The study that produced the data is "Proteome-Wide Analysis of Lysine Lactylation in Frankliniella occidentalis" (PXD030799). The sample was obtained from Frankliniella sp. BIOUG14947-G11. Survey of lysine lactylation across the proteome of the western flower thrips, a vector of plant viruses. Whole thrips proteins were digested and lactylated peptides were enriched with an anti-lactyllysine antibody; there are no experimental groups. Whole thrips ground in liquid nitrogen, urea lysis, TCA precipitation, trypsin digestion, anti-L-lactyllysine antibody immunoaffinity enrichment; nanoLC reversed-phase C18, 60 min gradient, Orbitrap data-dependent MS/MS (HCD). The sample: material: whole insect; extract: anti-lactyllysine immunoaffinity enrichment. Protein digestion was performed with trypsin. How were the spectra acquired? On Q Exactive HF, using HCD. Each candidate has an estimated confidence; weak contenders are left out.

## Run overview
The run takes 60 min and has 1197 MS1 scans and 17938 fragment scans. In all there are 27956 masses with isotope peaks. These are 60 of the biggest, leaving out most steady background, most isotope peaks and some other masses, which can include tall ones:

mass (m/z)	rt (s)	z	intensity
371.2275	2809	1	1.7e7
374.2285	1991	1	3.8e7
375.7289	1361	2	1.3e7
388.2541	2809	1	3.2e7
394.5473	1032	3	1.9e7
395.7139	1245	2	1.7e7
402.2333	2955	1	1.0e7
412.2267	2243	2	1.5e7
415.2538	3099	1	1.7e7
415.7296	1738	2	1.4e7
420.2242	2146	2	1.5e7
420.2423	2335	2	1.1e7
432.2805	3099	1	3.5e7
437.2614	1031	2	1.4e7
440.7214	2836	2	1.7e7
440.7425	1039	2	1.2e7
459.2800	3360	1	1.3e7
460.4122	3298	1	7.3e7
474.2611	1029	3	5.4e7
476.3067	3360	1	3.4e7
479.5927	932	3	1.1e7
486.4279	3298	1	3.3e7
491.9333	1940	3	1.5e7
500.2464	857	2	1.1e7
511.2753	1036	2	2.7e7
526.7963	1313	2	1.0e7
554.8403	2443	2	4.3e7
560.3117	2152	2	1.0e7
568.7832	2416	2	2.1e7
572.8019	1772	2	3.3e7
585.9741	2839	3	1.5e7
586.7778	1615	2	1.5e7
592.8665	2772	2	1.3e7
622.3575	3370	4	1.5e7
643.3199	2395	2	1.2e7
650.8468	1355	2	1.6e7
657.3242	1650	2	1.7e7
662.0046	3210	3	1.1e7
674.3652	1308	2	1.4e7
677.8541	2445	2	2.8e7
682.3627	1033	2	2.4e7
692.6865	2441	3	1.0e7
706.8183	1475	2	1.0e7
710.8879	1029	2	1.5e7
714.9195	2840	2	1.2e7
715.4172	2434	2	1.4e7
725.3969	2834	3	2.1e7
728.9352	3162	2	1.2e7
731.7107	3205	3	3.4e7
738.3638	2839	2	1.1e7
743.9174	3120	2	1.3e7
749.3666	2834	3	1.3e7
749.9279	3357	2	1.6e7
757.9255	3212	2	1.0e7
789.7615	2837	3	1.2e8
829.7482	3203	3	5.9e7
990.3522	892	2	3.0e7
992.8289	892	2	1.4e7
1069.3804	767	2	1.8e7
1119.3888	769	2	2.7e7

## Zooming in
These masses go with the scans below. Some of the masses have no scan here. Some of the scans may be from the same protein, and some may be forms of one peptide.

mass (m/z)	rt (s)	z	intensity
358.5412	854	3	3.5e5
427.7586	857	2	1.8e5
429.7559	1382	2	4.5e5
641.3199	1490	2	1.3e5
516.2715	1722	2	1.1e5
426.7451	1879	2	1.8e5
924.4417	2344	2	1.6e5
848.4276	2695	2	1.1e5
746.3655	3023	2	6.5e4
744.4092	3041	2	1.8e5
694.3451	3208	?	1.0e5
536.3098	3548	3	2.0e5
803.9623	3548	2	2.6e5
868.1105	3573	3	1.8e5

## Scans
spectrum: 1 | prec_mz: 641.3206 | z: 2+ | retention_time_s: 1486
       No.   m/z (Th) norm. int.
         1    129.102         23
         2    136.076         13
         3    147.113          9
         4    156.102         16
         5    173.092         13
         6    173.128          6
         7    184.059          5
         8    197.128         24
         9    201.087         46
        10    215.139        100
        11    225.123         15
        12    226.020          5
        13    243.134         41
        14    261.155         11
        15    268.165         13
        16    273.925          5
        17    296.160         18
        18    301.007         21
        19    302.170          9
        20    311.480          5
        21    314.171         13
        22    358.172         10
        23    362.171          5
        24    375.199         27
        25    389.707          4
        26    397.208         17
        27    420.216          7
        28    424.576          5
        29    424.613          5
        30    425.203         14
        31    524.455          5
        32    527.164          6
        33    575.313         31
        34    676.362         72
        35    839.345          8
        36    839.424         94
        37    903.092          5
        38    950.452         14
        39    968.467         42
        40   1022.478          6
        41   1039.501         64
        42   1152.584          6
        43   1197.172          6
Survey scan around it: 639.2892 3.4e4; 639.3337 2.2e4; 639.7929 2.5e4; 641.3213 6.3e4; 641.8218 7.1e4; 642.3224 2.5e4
Assignments: y1 +K at 147.113 | y2 +N at 261.155 | y3 +N at 375.199 | y4 +K(+72.02) at 575.313 | y5 +T at 676.362 | y6 +Y at 839.424 | y6²⁺ at 420.216 | y7 +E at 968.467 | y8 +A at 1039.501 | y9 +L at 1152.584 | b2 +EL at 243.134 | b3 +A at 314.171 | y1-H2O at 129.102 | y3-NH3 at 358.172 | y7-H2O at 950.452 | y8-NH3 at 1022.478 | b2-H2O at 225.123 | b3-H2O at 296.160 | b4-H2O at 425.203 | a2 at 215.139 | int. AE-CO at 173.092 | int. AE at 201.087 | int. TK(+72.02) at 302.170 | Imm-Y at 136.076
Peptide call: ELAEYTK(+72.02)NNK (strong)
Protein: NADPH--cytochrome P450 reductase (LOC113201764, A0A6J1RQR8, Frankliniella occidentalis)

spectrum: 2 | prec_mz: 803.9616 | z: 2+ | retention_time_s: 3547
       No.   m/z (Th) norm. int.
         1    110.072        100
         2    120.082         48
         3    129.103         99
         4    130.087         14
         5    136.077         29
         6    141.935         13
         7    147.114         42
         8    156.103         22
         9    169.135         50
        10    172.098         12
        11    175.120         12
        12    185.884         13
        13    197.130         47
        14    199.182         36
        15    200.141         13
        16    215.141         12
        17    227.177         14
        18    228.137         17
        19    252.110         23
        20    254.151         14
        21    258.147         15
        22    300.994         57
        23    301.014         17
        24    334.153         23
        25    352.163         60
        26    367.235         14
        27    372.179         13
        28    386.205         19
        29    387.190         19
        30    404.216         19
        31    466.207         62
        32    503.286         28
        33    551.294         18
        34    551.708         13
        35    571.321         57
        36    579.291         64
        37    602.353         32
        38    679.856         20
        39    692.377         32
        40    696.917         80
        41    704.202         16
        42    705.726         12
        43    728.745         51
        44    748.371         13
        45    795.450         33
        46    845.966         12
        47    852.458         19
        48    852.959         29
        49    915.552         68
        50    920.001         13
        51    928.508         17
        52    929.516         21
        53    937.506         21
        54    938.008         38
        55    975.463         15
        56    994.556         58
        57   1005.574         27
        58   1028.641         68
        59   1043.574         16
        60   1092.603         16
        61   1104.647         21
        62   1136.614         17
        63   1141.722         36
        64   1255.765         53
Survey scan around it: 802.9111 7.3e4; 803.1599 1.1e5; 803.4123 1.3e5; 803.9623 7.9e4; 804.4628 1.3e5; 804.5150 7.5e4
Assignments: y1 +K at 147.114 | y3 +QE at 404.216 | y4 +V at 503.286 | y5 +V at 602.353 | y7 +LK(+72.02) at 915.552 | y8 +I at 1028.641 | y9 +I at 1141.722 | y10 +N at 1255.765 | y11²⁺ +H at 696.917 | b3 +DVH at 352.163 | b4 +N at 466.207 | b5 +I at 579.291 | b6 +I at 692.377 | b8 +LK(+72.02) at 1005.574 | b9 +V at 1104.647 | y1-H2O at 129.103 | y1-NH3 at 130.087 | y2-H2O at 258.147 | y3-H2O at 386.205 | y3-NH3 at 387.190 | b3-H2O at 334.153 | a5 at 551.294 | parent-NH3²⁺ at 795.450 | int. II-CO at 199.182 | int. NI-CO at 200.141 | int. II at 227.177 | int. NI at 228.137 | int. HN at 252.110 | Imm-H at 110.072
Peptide call: DVHNIILK(+72.02)VVQEK (strong)
Protein: NADPH--cytochrome P450 reductase (LOC113201764, A0A6J1RQR8, Frankliniella occidentalis)

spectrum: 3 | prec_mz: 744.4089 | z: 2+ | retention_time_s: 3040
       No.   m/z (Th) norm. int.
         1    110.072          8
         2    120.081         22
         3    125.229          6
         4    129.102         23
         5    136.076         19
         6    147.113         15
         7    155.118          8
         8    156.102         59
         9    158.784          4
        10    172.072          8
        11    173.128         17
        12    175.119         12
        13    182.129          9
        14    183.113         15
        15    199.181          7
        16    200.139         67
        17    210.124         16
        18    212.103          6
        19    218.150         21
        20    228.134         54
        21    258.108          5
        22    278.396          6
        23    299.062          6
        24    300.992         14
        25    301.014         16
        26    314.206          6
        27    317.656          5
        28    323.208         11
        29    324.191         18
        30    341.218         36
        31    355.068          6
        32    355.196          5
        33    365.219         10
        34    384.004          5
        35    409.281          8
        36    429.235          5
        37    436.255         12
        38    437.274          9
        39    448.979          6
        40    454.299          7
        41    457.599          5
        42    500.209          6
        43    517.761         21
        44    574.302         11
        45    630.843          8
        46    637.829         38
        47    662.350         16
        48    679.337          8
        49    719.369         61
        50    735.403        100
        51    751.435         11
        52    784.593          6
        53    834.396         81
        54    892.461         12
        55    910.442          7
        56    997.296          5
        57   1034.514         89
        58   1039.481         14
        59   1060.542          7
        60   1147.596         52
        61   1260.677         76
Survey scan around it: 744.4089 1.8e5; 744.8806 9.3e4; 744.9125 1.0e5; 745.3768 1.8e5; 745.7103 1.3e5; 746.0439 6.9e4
Assignments: y1 +K at 147.113 | y2 +A at 218.150 | y3 +F at 365.219 | y4 +A at 436.255 | y6 +PE at 662.350 | y7 +G at 719.369 | y8 +D at 834.396 | y9 +K(+72.02) at 1034.514 | y9²⁺ at 517.761 | y10 +L at 1147.596 | y10²⁺ at 574.302 | y11 +L at 1260.677 | y11²⁺ at 630.843 | b2 +QV at 228.134 | b3 +L at 341.218 | b4 +L at 454.299 | y1-H2O at 129.102 | b2-H2O at 210.124 | b3-H2O at 323.208 | b3-NH3 at 324.191 | b4-NH3 at 437.274 | b6-H2O at 751.435 | a2 at 200.139 | parent-H2O²⁺ at 735.403 | int. LK(+72.02) at 314.206 | int. LK(+72.02)D at 429.235 | Imm-F at 120.081
Peptide call: QVLLK(+72.02)DGPEAFAK (strong)
Protein: Pyruvate carboxylase (LOC113202510, A0A6J1S015, Frankliniella occidentalis)

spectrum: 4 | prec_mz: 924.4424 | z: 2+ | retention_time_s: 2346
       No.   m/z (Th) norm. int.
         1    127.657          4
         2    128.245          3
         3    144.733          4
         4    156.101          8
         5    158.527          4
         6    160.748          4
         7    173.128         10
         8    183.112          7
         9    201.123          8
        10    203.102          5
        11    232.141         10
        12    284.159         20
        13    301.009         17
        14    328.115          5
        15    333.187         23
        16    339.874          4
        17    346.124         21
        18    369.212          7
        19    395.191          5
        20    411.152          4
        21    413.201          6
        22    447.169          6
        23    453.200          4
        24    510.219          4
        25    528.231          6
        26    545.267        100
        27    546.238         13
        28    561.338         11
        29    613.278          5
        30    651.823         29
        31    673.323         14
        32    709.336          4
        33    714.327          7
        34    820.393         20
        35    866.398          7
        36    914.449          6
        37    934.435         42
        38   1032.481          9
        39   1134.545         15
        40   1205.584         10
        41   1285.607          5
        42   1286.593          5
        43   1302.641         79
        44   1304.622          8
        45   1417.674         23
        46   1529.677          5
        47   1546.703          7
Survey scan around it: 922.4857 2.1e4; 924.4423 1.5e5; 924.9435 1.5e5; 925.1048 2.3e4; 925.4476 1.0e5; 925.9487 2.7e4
Assignments: y2 +GR at 232.141 | y3 +T at 333.187 | y5 +PD at 545.267 | y6 +Q at 673.323 | y7 +F at 820.393 | y8 +N at 934.435 | y9 +K(+72.02) at 1134.545 | y10 +A at 1205.584 | y11 +P at 1302.641 | y11²⁺ at 651.823 | y12 +D at 1417.674 | y12²⁺ at 709.336 | y13 +E at 1546.703 | b2 +VT at 201.123 | b5 +TED at 546.238 | b7 +PA at 714.327 | b8 +K(+72.02) at 914.449 | y13-NH3 at 1529.677 | y15-NH3²⁺ at 866.398 | b2-H2O at 183.112 | b3-H2O at 284.159 | b4-H2O at 413.201 | b5-H2O at 528.231 | b11-H2O at 1285.607 | b11-NH3 at 1286.593 | a2 at 173.128 | int. TT at 203.102 | int. TED-H2O at 328.115 | int. TED at 346.124 | int. PAK(+72.02) at 369.212 | int. TTED at 447.169
Peptide call: VTTEDPAK(+72.02)NFQPDTGR (strong)
Protein: Pyruvate carboxylase (LOC113202510, A0A6J1S015, Frankliniella occidentalis)

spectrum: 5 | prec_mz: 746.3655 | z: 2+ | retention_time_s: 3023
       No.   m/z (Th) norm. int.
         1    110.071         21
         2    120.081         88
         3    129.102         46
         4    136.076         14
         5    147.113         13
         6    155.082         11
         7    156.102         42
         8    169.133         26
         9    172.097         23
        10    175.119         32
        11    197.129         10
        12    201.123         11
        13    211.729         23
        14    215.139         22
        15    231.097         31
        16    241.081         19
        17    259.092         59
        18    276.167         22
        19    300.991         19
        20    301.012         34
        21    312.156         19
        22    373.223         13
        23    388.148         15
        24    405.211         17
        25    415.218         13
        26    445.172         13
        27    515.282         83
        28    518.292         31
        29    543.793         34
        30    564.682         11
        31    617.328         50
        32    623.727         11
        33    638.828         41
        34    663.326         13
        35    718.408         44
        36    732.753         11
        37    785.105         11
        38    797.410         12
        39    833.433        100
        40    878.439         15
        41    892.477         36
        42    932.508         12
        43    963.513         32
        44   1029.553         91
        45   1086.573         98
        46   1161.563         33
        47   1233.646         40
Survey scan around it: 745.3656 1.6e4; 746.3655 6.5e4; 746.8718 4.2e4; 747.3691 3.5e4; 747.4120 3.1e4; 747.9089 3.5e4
Assignments: y1 +R at 175.119 | y2 +T at 276.167 | y3 +E at 405.211 | y4 +L at 518.292 | y5 +K(+72.02) at 718.408 | y6 +D at 833.433 | y7 +V at 932.508 | y8 +P at 1029.553 | y8²⁺ at 515.282 | y9 +G at 1086.573 | y9²⁺ at 543.793 | y10 +F at 1233.646 | y10²⁺ at 617.328 | b2 +EE at 259.092 | b2-H2O at 241.081 | b3-H2O at 388.148 | b4-H2O at 445.172 | a2 at 231.097 | int. GP at 155.082 | int. PV-CO at 169.133 | int. PV at 197.129 | int. PVD at 312.156 | int. VDK(+72.02) at 415.218 | Imm-F at 120.081
Peptide call: EEFGPVDK(+72.02)LETR (strong)
Protein: Pyruvate carboxylase (LOC113202510, A0A6J1S015, Frankliniella occidentalis)

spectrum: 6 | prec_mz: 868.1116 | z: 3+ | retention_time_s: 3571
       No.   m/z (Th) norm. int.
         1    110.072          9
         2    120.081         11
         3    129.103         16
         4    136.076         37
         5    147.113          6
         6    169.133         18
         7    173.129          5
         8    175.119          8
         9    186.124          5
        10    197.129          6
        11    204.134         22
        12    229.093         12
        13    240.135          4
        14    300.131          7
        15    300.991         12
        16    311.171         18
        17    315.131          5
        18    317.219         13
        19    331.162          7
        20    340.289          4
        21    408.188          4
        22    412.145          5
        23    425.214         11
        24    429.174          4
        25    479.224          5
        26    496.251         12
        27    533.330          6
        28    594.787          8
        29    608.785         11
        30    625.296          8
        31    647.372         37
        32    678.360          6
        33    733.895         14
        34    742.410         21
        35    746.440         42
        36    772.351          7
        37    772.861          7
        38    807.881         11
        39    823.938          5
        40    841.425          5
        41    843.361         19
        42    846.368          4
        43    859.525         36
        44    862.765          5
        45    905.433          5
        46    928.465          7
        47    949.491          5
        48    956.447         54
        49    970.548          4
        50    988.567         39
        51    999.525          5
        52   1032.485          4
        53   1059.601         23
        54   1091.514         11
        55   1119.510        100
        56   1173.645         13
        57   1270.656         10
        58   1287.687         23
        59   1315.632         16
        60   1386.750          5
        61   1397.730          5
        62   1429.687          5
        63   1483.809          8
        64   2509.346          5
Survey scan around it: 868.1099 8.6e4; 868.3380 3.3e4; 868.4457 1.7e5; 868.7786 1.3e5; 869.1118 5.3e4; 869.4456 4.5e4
Assignments: y1 +K at 147.113 | y2 +G at 204.134 | y3 +L at 317.219 | b8 at 843.361 | b9 +L at 956.447 | b10 +Y at 1119.510 | b11²⁺ +P at 608.785 | b12 +V at 1315.632 | b13 +N at 1429.687 | b15²⁺ +NA at 807.881 | y1-H2O at 129.103 | y2-H2O at 186.124 | y8-NH3 at 970.548 | a10 at 1091.514 | int. NNA at 300.131 | int. PVN at 311.171 | int. NAE at 315.131 | int. PVNN at 425.214 | int. NNAE at 429.174 | int. PVNNA at 496.251 | int. PVNNAE at 625.296 | Imm-H at 110.072 | Imm-Y at 136.076
Peptide call: YDAGDHLALYPVNNAELVN(+0.98)K(+86.04)LGK selected as M+1 (strong)
Protein: NADPH--cytochrome P450 reductase (LOC113201764, A0A6J1RQR8, Frankliniella occidentalis)

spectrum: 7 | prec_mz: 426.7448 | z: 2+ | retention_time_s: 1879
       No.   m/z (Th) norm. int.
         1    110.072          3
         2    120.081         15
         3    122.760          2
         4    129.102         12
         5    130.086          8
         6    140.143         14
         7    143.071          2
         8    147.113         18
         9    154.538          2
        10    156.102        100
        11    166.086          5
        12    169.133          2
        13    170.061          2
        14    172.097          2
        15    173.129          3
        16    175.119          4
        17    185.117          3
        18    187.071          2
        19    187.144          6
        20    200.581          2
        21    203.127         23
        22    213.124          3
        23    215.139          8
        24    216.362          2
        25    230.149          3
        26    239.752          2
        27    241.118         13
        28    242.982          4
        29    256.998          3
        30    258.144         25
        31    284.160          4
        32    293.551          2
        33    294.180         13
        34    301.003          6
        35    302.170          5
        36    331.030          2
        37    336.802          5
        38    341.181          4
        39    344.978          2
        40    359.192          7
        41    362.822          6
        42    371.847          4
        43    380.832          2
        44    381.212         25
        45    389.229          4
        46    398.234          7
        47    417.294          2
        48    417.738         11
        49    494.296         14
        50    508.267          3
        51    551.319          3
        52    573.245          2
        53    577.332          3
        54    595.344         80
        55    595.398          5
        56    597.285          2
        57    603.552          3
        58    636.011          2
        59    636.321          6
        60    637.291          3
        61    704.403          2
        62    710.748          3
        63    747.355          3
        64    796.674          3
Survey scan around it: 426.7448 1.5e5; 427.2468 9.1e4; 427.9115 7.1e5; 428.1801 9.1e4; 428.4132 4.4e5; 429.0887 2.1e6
Assignments: y1 +K at 147.113 | y2 +F at 294.180 | y3 +S at 381.212 | y4 +L at 494.296 | y5 +T at 595.344 | y6²⁺ +K(+72.02) at 398.234 | b2 +GK(+72.02) at 258.144 | b3 +T at 359.192 | y1-H2O at 129.102 | y1-NH3 at 130.086 | y5-H2O at 577.332 | y6-H2O²⁺ at 389.229 | b2-NH3 at 241.118 | b3-H2O at 341.181 | a2 at 230.149 | parent-H2O²⁺ at 417.738 | int. TL-CO at 187.144 | int. TL at 215.139 | int. K(+72.02)T-H2O at 284.160 | int. K(+72.02)T at 302.170 | Imm-F at 120.081
Peptide call: GK(+72.02)TLSFK (strong)
Protein: Pyruvate carboxylase (LOC113202510, A0A6J1S015, Frankliniella occidentalis)

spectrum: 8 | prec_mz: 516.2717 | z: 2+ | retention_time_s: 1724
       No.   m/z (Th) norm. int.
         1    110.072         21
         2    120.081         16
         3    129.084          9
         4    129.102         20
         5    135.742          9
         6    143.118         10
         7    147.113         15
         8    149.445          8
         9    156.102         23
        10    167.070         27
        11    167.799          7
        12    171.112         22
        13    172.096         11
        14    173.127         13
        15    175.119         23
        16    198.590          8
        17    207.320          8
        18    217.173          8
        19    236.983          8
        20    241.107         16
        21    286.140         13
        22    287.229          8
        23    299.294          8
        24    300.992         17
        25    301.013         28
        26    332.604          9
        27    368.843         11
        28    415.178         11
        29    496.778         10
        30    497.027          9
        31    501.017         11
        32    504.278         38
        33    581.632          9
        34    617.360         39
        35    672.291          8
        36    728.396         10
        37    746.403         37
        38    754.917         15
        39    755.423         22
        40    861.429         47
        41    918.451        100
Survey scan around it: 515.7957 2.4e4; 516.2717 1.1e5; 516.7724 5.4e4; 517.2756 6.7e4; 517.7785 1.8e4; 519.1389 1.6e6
Assignments: y1 +R at 175.119 | y3 +K(+72.02)E at 504.278 | y4 +L at 617.360 | y5 +E at 746.403 | y6 +D at 861.429 | y7 +G at 918.451 | b2 +LG at 171.112 | b3 +D at 286.140 | b4 +E at 415.178 | a2 at 143.118
Peptide call: LGDELK(+72.02)ER (strong)
Protein: Pyruvate carboxylase (LOC113202510, A0A6J1S015, Frankliniella occidentalis)

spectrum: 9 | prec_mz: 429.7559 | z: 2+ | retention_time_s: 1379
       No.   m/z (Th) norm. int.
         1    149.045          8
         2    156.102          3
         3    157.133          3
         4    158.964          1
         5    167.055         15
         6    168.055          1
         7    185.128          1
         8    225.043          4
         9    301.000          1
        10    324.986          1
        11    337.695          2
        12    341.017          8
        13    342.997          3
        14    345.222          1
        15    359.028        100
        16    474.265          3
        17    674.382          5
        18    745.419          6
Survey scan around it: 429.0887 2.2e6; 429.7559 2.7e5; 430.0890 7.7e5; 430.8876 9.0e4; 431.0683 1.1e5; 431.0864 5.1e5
Assignments: y3 +GIR at 345.222 | y4 +E at 474.265 | y5 +K(+72.02) at 674.382 | y5²⁺ at 337.695 | y6 +A at 745.419 | b2 +LA at 185.128 | a2 at 157.133
Peptide call: LAK(+72.02)EGIR (weak)
Protein: NADPH--cytochrome P450 reductase (LOC113201764, A0A6J1RQR8, Frankliniella occidentalis), if the peptide is right

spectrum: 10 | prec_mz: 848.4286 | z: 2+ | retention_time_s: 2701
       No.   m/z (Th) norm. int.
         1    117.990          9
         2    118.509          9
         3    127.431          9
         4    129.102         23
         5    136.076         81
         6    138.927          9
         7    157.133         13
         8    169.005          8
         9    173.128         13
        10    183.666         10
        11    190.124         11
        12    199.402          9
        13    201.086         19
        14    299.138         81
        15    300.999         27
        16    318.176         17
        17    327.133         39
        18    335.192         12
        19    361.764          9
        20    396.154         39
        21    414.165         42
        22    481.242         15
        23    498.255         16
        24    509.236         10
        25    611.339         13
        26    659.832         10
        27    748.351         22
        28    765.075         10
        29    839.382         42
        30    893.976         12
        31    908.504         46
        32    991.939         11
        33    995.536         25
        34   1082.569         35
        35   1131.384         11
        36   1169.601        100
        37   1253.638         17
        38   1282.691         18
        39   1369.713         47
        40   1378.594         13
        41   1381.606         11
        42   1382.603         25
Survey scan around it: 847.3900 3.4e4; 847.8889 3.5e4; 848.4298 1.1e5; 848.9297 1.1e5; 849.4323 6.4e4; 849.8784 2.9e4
Assignments: y3 +STK at 335.192 | y4 +Y at 498.255 | y5 +L at 611.339 | y7 +PK(+72.02) at 908.504 | y8 +S at 995.536 | y9 +S at 1082.569 | y10 +S at 1169.601 | y11 +I at 1282.691 | y12 +S at 1369.713 | b2 +YY at 327.133 | b3 +S at 414.165 | y1-H2O at 129.102 | b3-H2O at 396.154 | b4-H2O at 509.236 | a2 at 299.138 | Imm-Y at 136.076
Peptide call: YYSISSSPK(+72.02)LYSTK (strong)
Protein: NADPH--cytochrome P450 reductase (LOC113201764, A0A6J1RQR8, Frankliniella occidentalis)

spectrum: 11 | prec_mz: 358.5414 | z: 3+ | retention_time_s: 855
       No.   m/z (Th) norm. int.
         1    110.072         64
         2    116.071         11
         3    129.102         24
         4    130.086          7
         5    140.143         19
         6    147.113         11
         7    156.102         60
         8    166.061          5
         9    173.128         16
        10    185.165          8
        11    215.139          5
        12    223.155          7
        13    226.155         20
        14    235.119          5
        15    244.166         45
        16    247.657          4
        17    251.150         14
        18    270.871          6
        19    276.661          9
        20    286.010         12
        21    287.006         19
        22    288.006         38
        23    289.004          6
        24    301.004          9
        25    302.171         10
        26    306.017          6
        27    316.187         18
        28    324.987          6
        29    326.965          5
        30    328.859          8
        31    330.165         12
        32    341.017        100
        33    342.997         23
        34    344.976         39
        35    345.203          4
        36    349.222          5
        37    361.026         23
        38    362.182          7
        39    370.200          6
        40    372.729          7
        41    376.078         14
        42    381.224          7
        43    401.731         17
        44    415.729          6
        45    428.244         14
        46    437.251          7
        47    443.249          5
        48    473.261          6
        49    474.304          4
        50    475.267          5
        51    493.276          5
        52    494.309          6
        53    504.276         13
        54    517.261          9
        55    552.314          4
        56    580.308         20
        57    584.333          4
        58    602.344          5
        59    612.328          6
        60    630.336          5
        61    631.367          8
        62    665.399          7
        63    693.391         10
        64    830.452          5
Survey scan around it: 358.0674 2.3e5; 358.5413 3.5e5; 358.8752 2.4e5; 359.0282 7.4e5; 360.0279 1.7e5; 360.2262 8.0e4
Assignments: y1 +K at 147.113 | y2 +P at 244.166 | y3 +H at 381.224 | y4 +I at 494.309 | y4²⁺ at 247.657 | y5 +H at 631.367 | y5²⁺ at 316.187 | y6²⁺ +I at 372.729 | y7²⁺ +E at 437.251 | b2 +K(+72.02)E at 330.165 | b3 +I at 443.249 | b4 +H at 580.308 | b5 +I at 693.391 | b6 +H at 830.452 | b6²⁺ at 415.729 | y1-H2O at 129.102 | y1-NH3 at 130.086 | y2-H2O at 226.155 | y7-H2O²⁺ at 428.244 | a1 at 173.128 | a2 at 302.171 | a4 at 552.314 | a5 at 665.399 | int. EIHI at 493.276 | Imm-H at 110.072
Peptide call: K(+72.02)EIHIHPK (strong)
Protein: Pyruvate carboxylase (LOC113202510, A0A6J1S015, Frankliniella occidentalis)

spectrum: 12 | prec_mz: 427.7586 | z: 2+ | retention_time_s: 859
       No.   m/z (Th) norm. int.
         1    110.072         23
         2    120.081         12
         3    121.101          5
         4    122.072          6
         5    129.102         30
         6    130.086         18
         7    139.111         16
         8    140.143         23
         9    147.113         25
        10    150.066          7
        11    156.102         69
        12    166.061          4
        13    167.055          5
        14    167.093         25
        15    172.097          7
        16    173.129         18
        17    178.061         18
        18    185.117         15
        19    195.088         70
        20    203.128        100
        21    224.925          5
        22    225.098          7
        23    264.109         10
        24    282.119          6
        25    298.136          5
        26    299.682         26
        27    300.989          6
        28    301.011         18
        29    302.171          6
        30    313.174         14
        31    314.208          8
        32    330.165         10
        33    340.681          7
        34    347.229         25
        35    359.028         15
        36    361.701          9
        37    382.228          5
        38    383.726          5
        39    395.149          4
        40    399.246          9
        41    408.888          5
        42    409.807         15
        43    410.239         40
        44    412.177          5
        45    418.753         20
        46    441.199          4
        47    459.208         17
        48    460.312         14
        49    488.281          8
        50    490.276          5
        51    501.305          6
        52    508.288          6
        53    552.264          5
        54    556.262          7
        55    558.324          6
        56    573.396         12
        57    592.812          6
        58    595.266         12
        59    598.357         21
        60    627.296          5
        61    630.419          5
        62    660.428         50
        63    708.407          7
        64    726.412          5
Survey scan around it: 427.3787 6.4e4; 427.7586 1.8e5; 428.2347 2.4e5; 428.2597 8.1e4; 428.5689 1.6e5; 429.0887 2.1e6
Assignments: y1 +K at 147.113 | y2 +K(+72.02) at 347.229 | y3 +L at 460.312 | y4 +L at 573.396 | y5 +S at 660.428 | y6²⁺ +H at 399.246 | b2 +GH at 195.088 | b3 +S at 282.119 | b5 +LL at 508.288 | b6 +K(+72.02) at 708.407 | y1-H2O at 129.102 | y1-NH3 at 130.086 | b3-H2O at 264.109 | b5-H2O at 490.276 | a2 at 167.093 | parent-H2O²⁺ at 418.753 | int. SLL at 314.208 | Imm-H at 110.072
Peptide call: GHSLLK(+72.02)K (strong)
Protein: V-type proton ATPase subunit D (LOC113208040, A0A6J1SQ54, Frankliniella occidentalis)

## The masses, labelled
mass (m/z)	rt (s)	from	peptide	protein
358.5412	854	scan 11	K(+72.02)EIHIHPK	Pyruvate carboxylase (A0A6J1S015)
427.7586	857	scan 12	GHSLLK(+72.02)K	V-type proton ATPase subunit D (A0A6J1SQ54)
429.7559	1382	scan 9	LAK(+72.02)EGIR (only a guess)	NADPH--cytochrome P450 reductase (A0A6J1RQR8), if the peptide is right
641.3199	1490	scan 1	ELAEYTK(+72.02)NNK	NADPH--cytochrome P450 reductase (A0A6J1RQR8)
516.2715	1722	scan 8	LGDELK(+72.02)ER	Pyruvate carboxylase (A0A6J1S015)
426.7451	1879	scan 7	GK(+72.02)TLSFK	Pyruvate carboxylase (A0A6J1S015)
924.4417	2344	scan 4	VTTEDPAK(+72.02)NFQPDTGR	Pyruvate carboxylase (A0A6J1S015)
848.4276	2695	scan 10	YYSISSSPK(+72.02)LYSTK	NADPH--cytochrome P450 reductase (A0A6J1RQR8)
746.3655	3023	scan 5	EEFGPVDK(+72.02)LETR	Pyruvate carboxylase (A0A6J1S015)
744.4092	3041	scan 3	QVLLK(+72.02)DGPEAFAK	Pyruvate carboxylase (A0A6J1S015)
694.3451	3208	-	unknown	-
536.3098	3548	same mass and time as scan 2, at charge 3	DVHNIILK(+72.02)VVQEK	NADPH--cytochrome P450 reductase (A0A6J1RQR8)
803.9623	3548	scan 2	DVHNIILK(+72.02)VVQEK	NADPH--cytochrome P450 reductase (A0A6J1RQR8)
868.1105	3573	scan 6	YDAGDHLALYPVNNAELVN(+0.98)K(+86.04)LGK selected as M+1	NADPH--cytochrome P450 reductase (A0A6J1RQR8)

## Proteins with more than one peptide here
- Scans 1, 2, 6 and 10: 4 peptides of NADPH--cytochrome P450 reductase (LOC113201764, A0A6J1RQR8, Frankliniella occidentalis). These scans cover residues 316-338, 390-399, 457-470 and 639-651 of its 678 residues. Scan 9 may belong here too.
- Scans 3, 4, 5, 7, 8 and 11: 6 peptides of Pyruvate carboxylase (LOC113202510, A0A6J1S015, Frankliniella occidentalis). These scans cover residues 376-391, 558-570, 1005-1012, 1039-1050, 1069-1075 and 1111-1118 of its 1193 residues.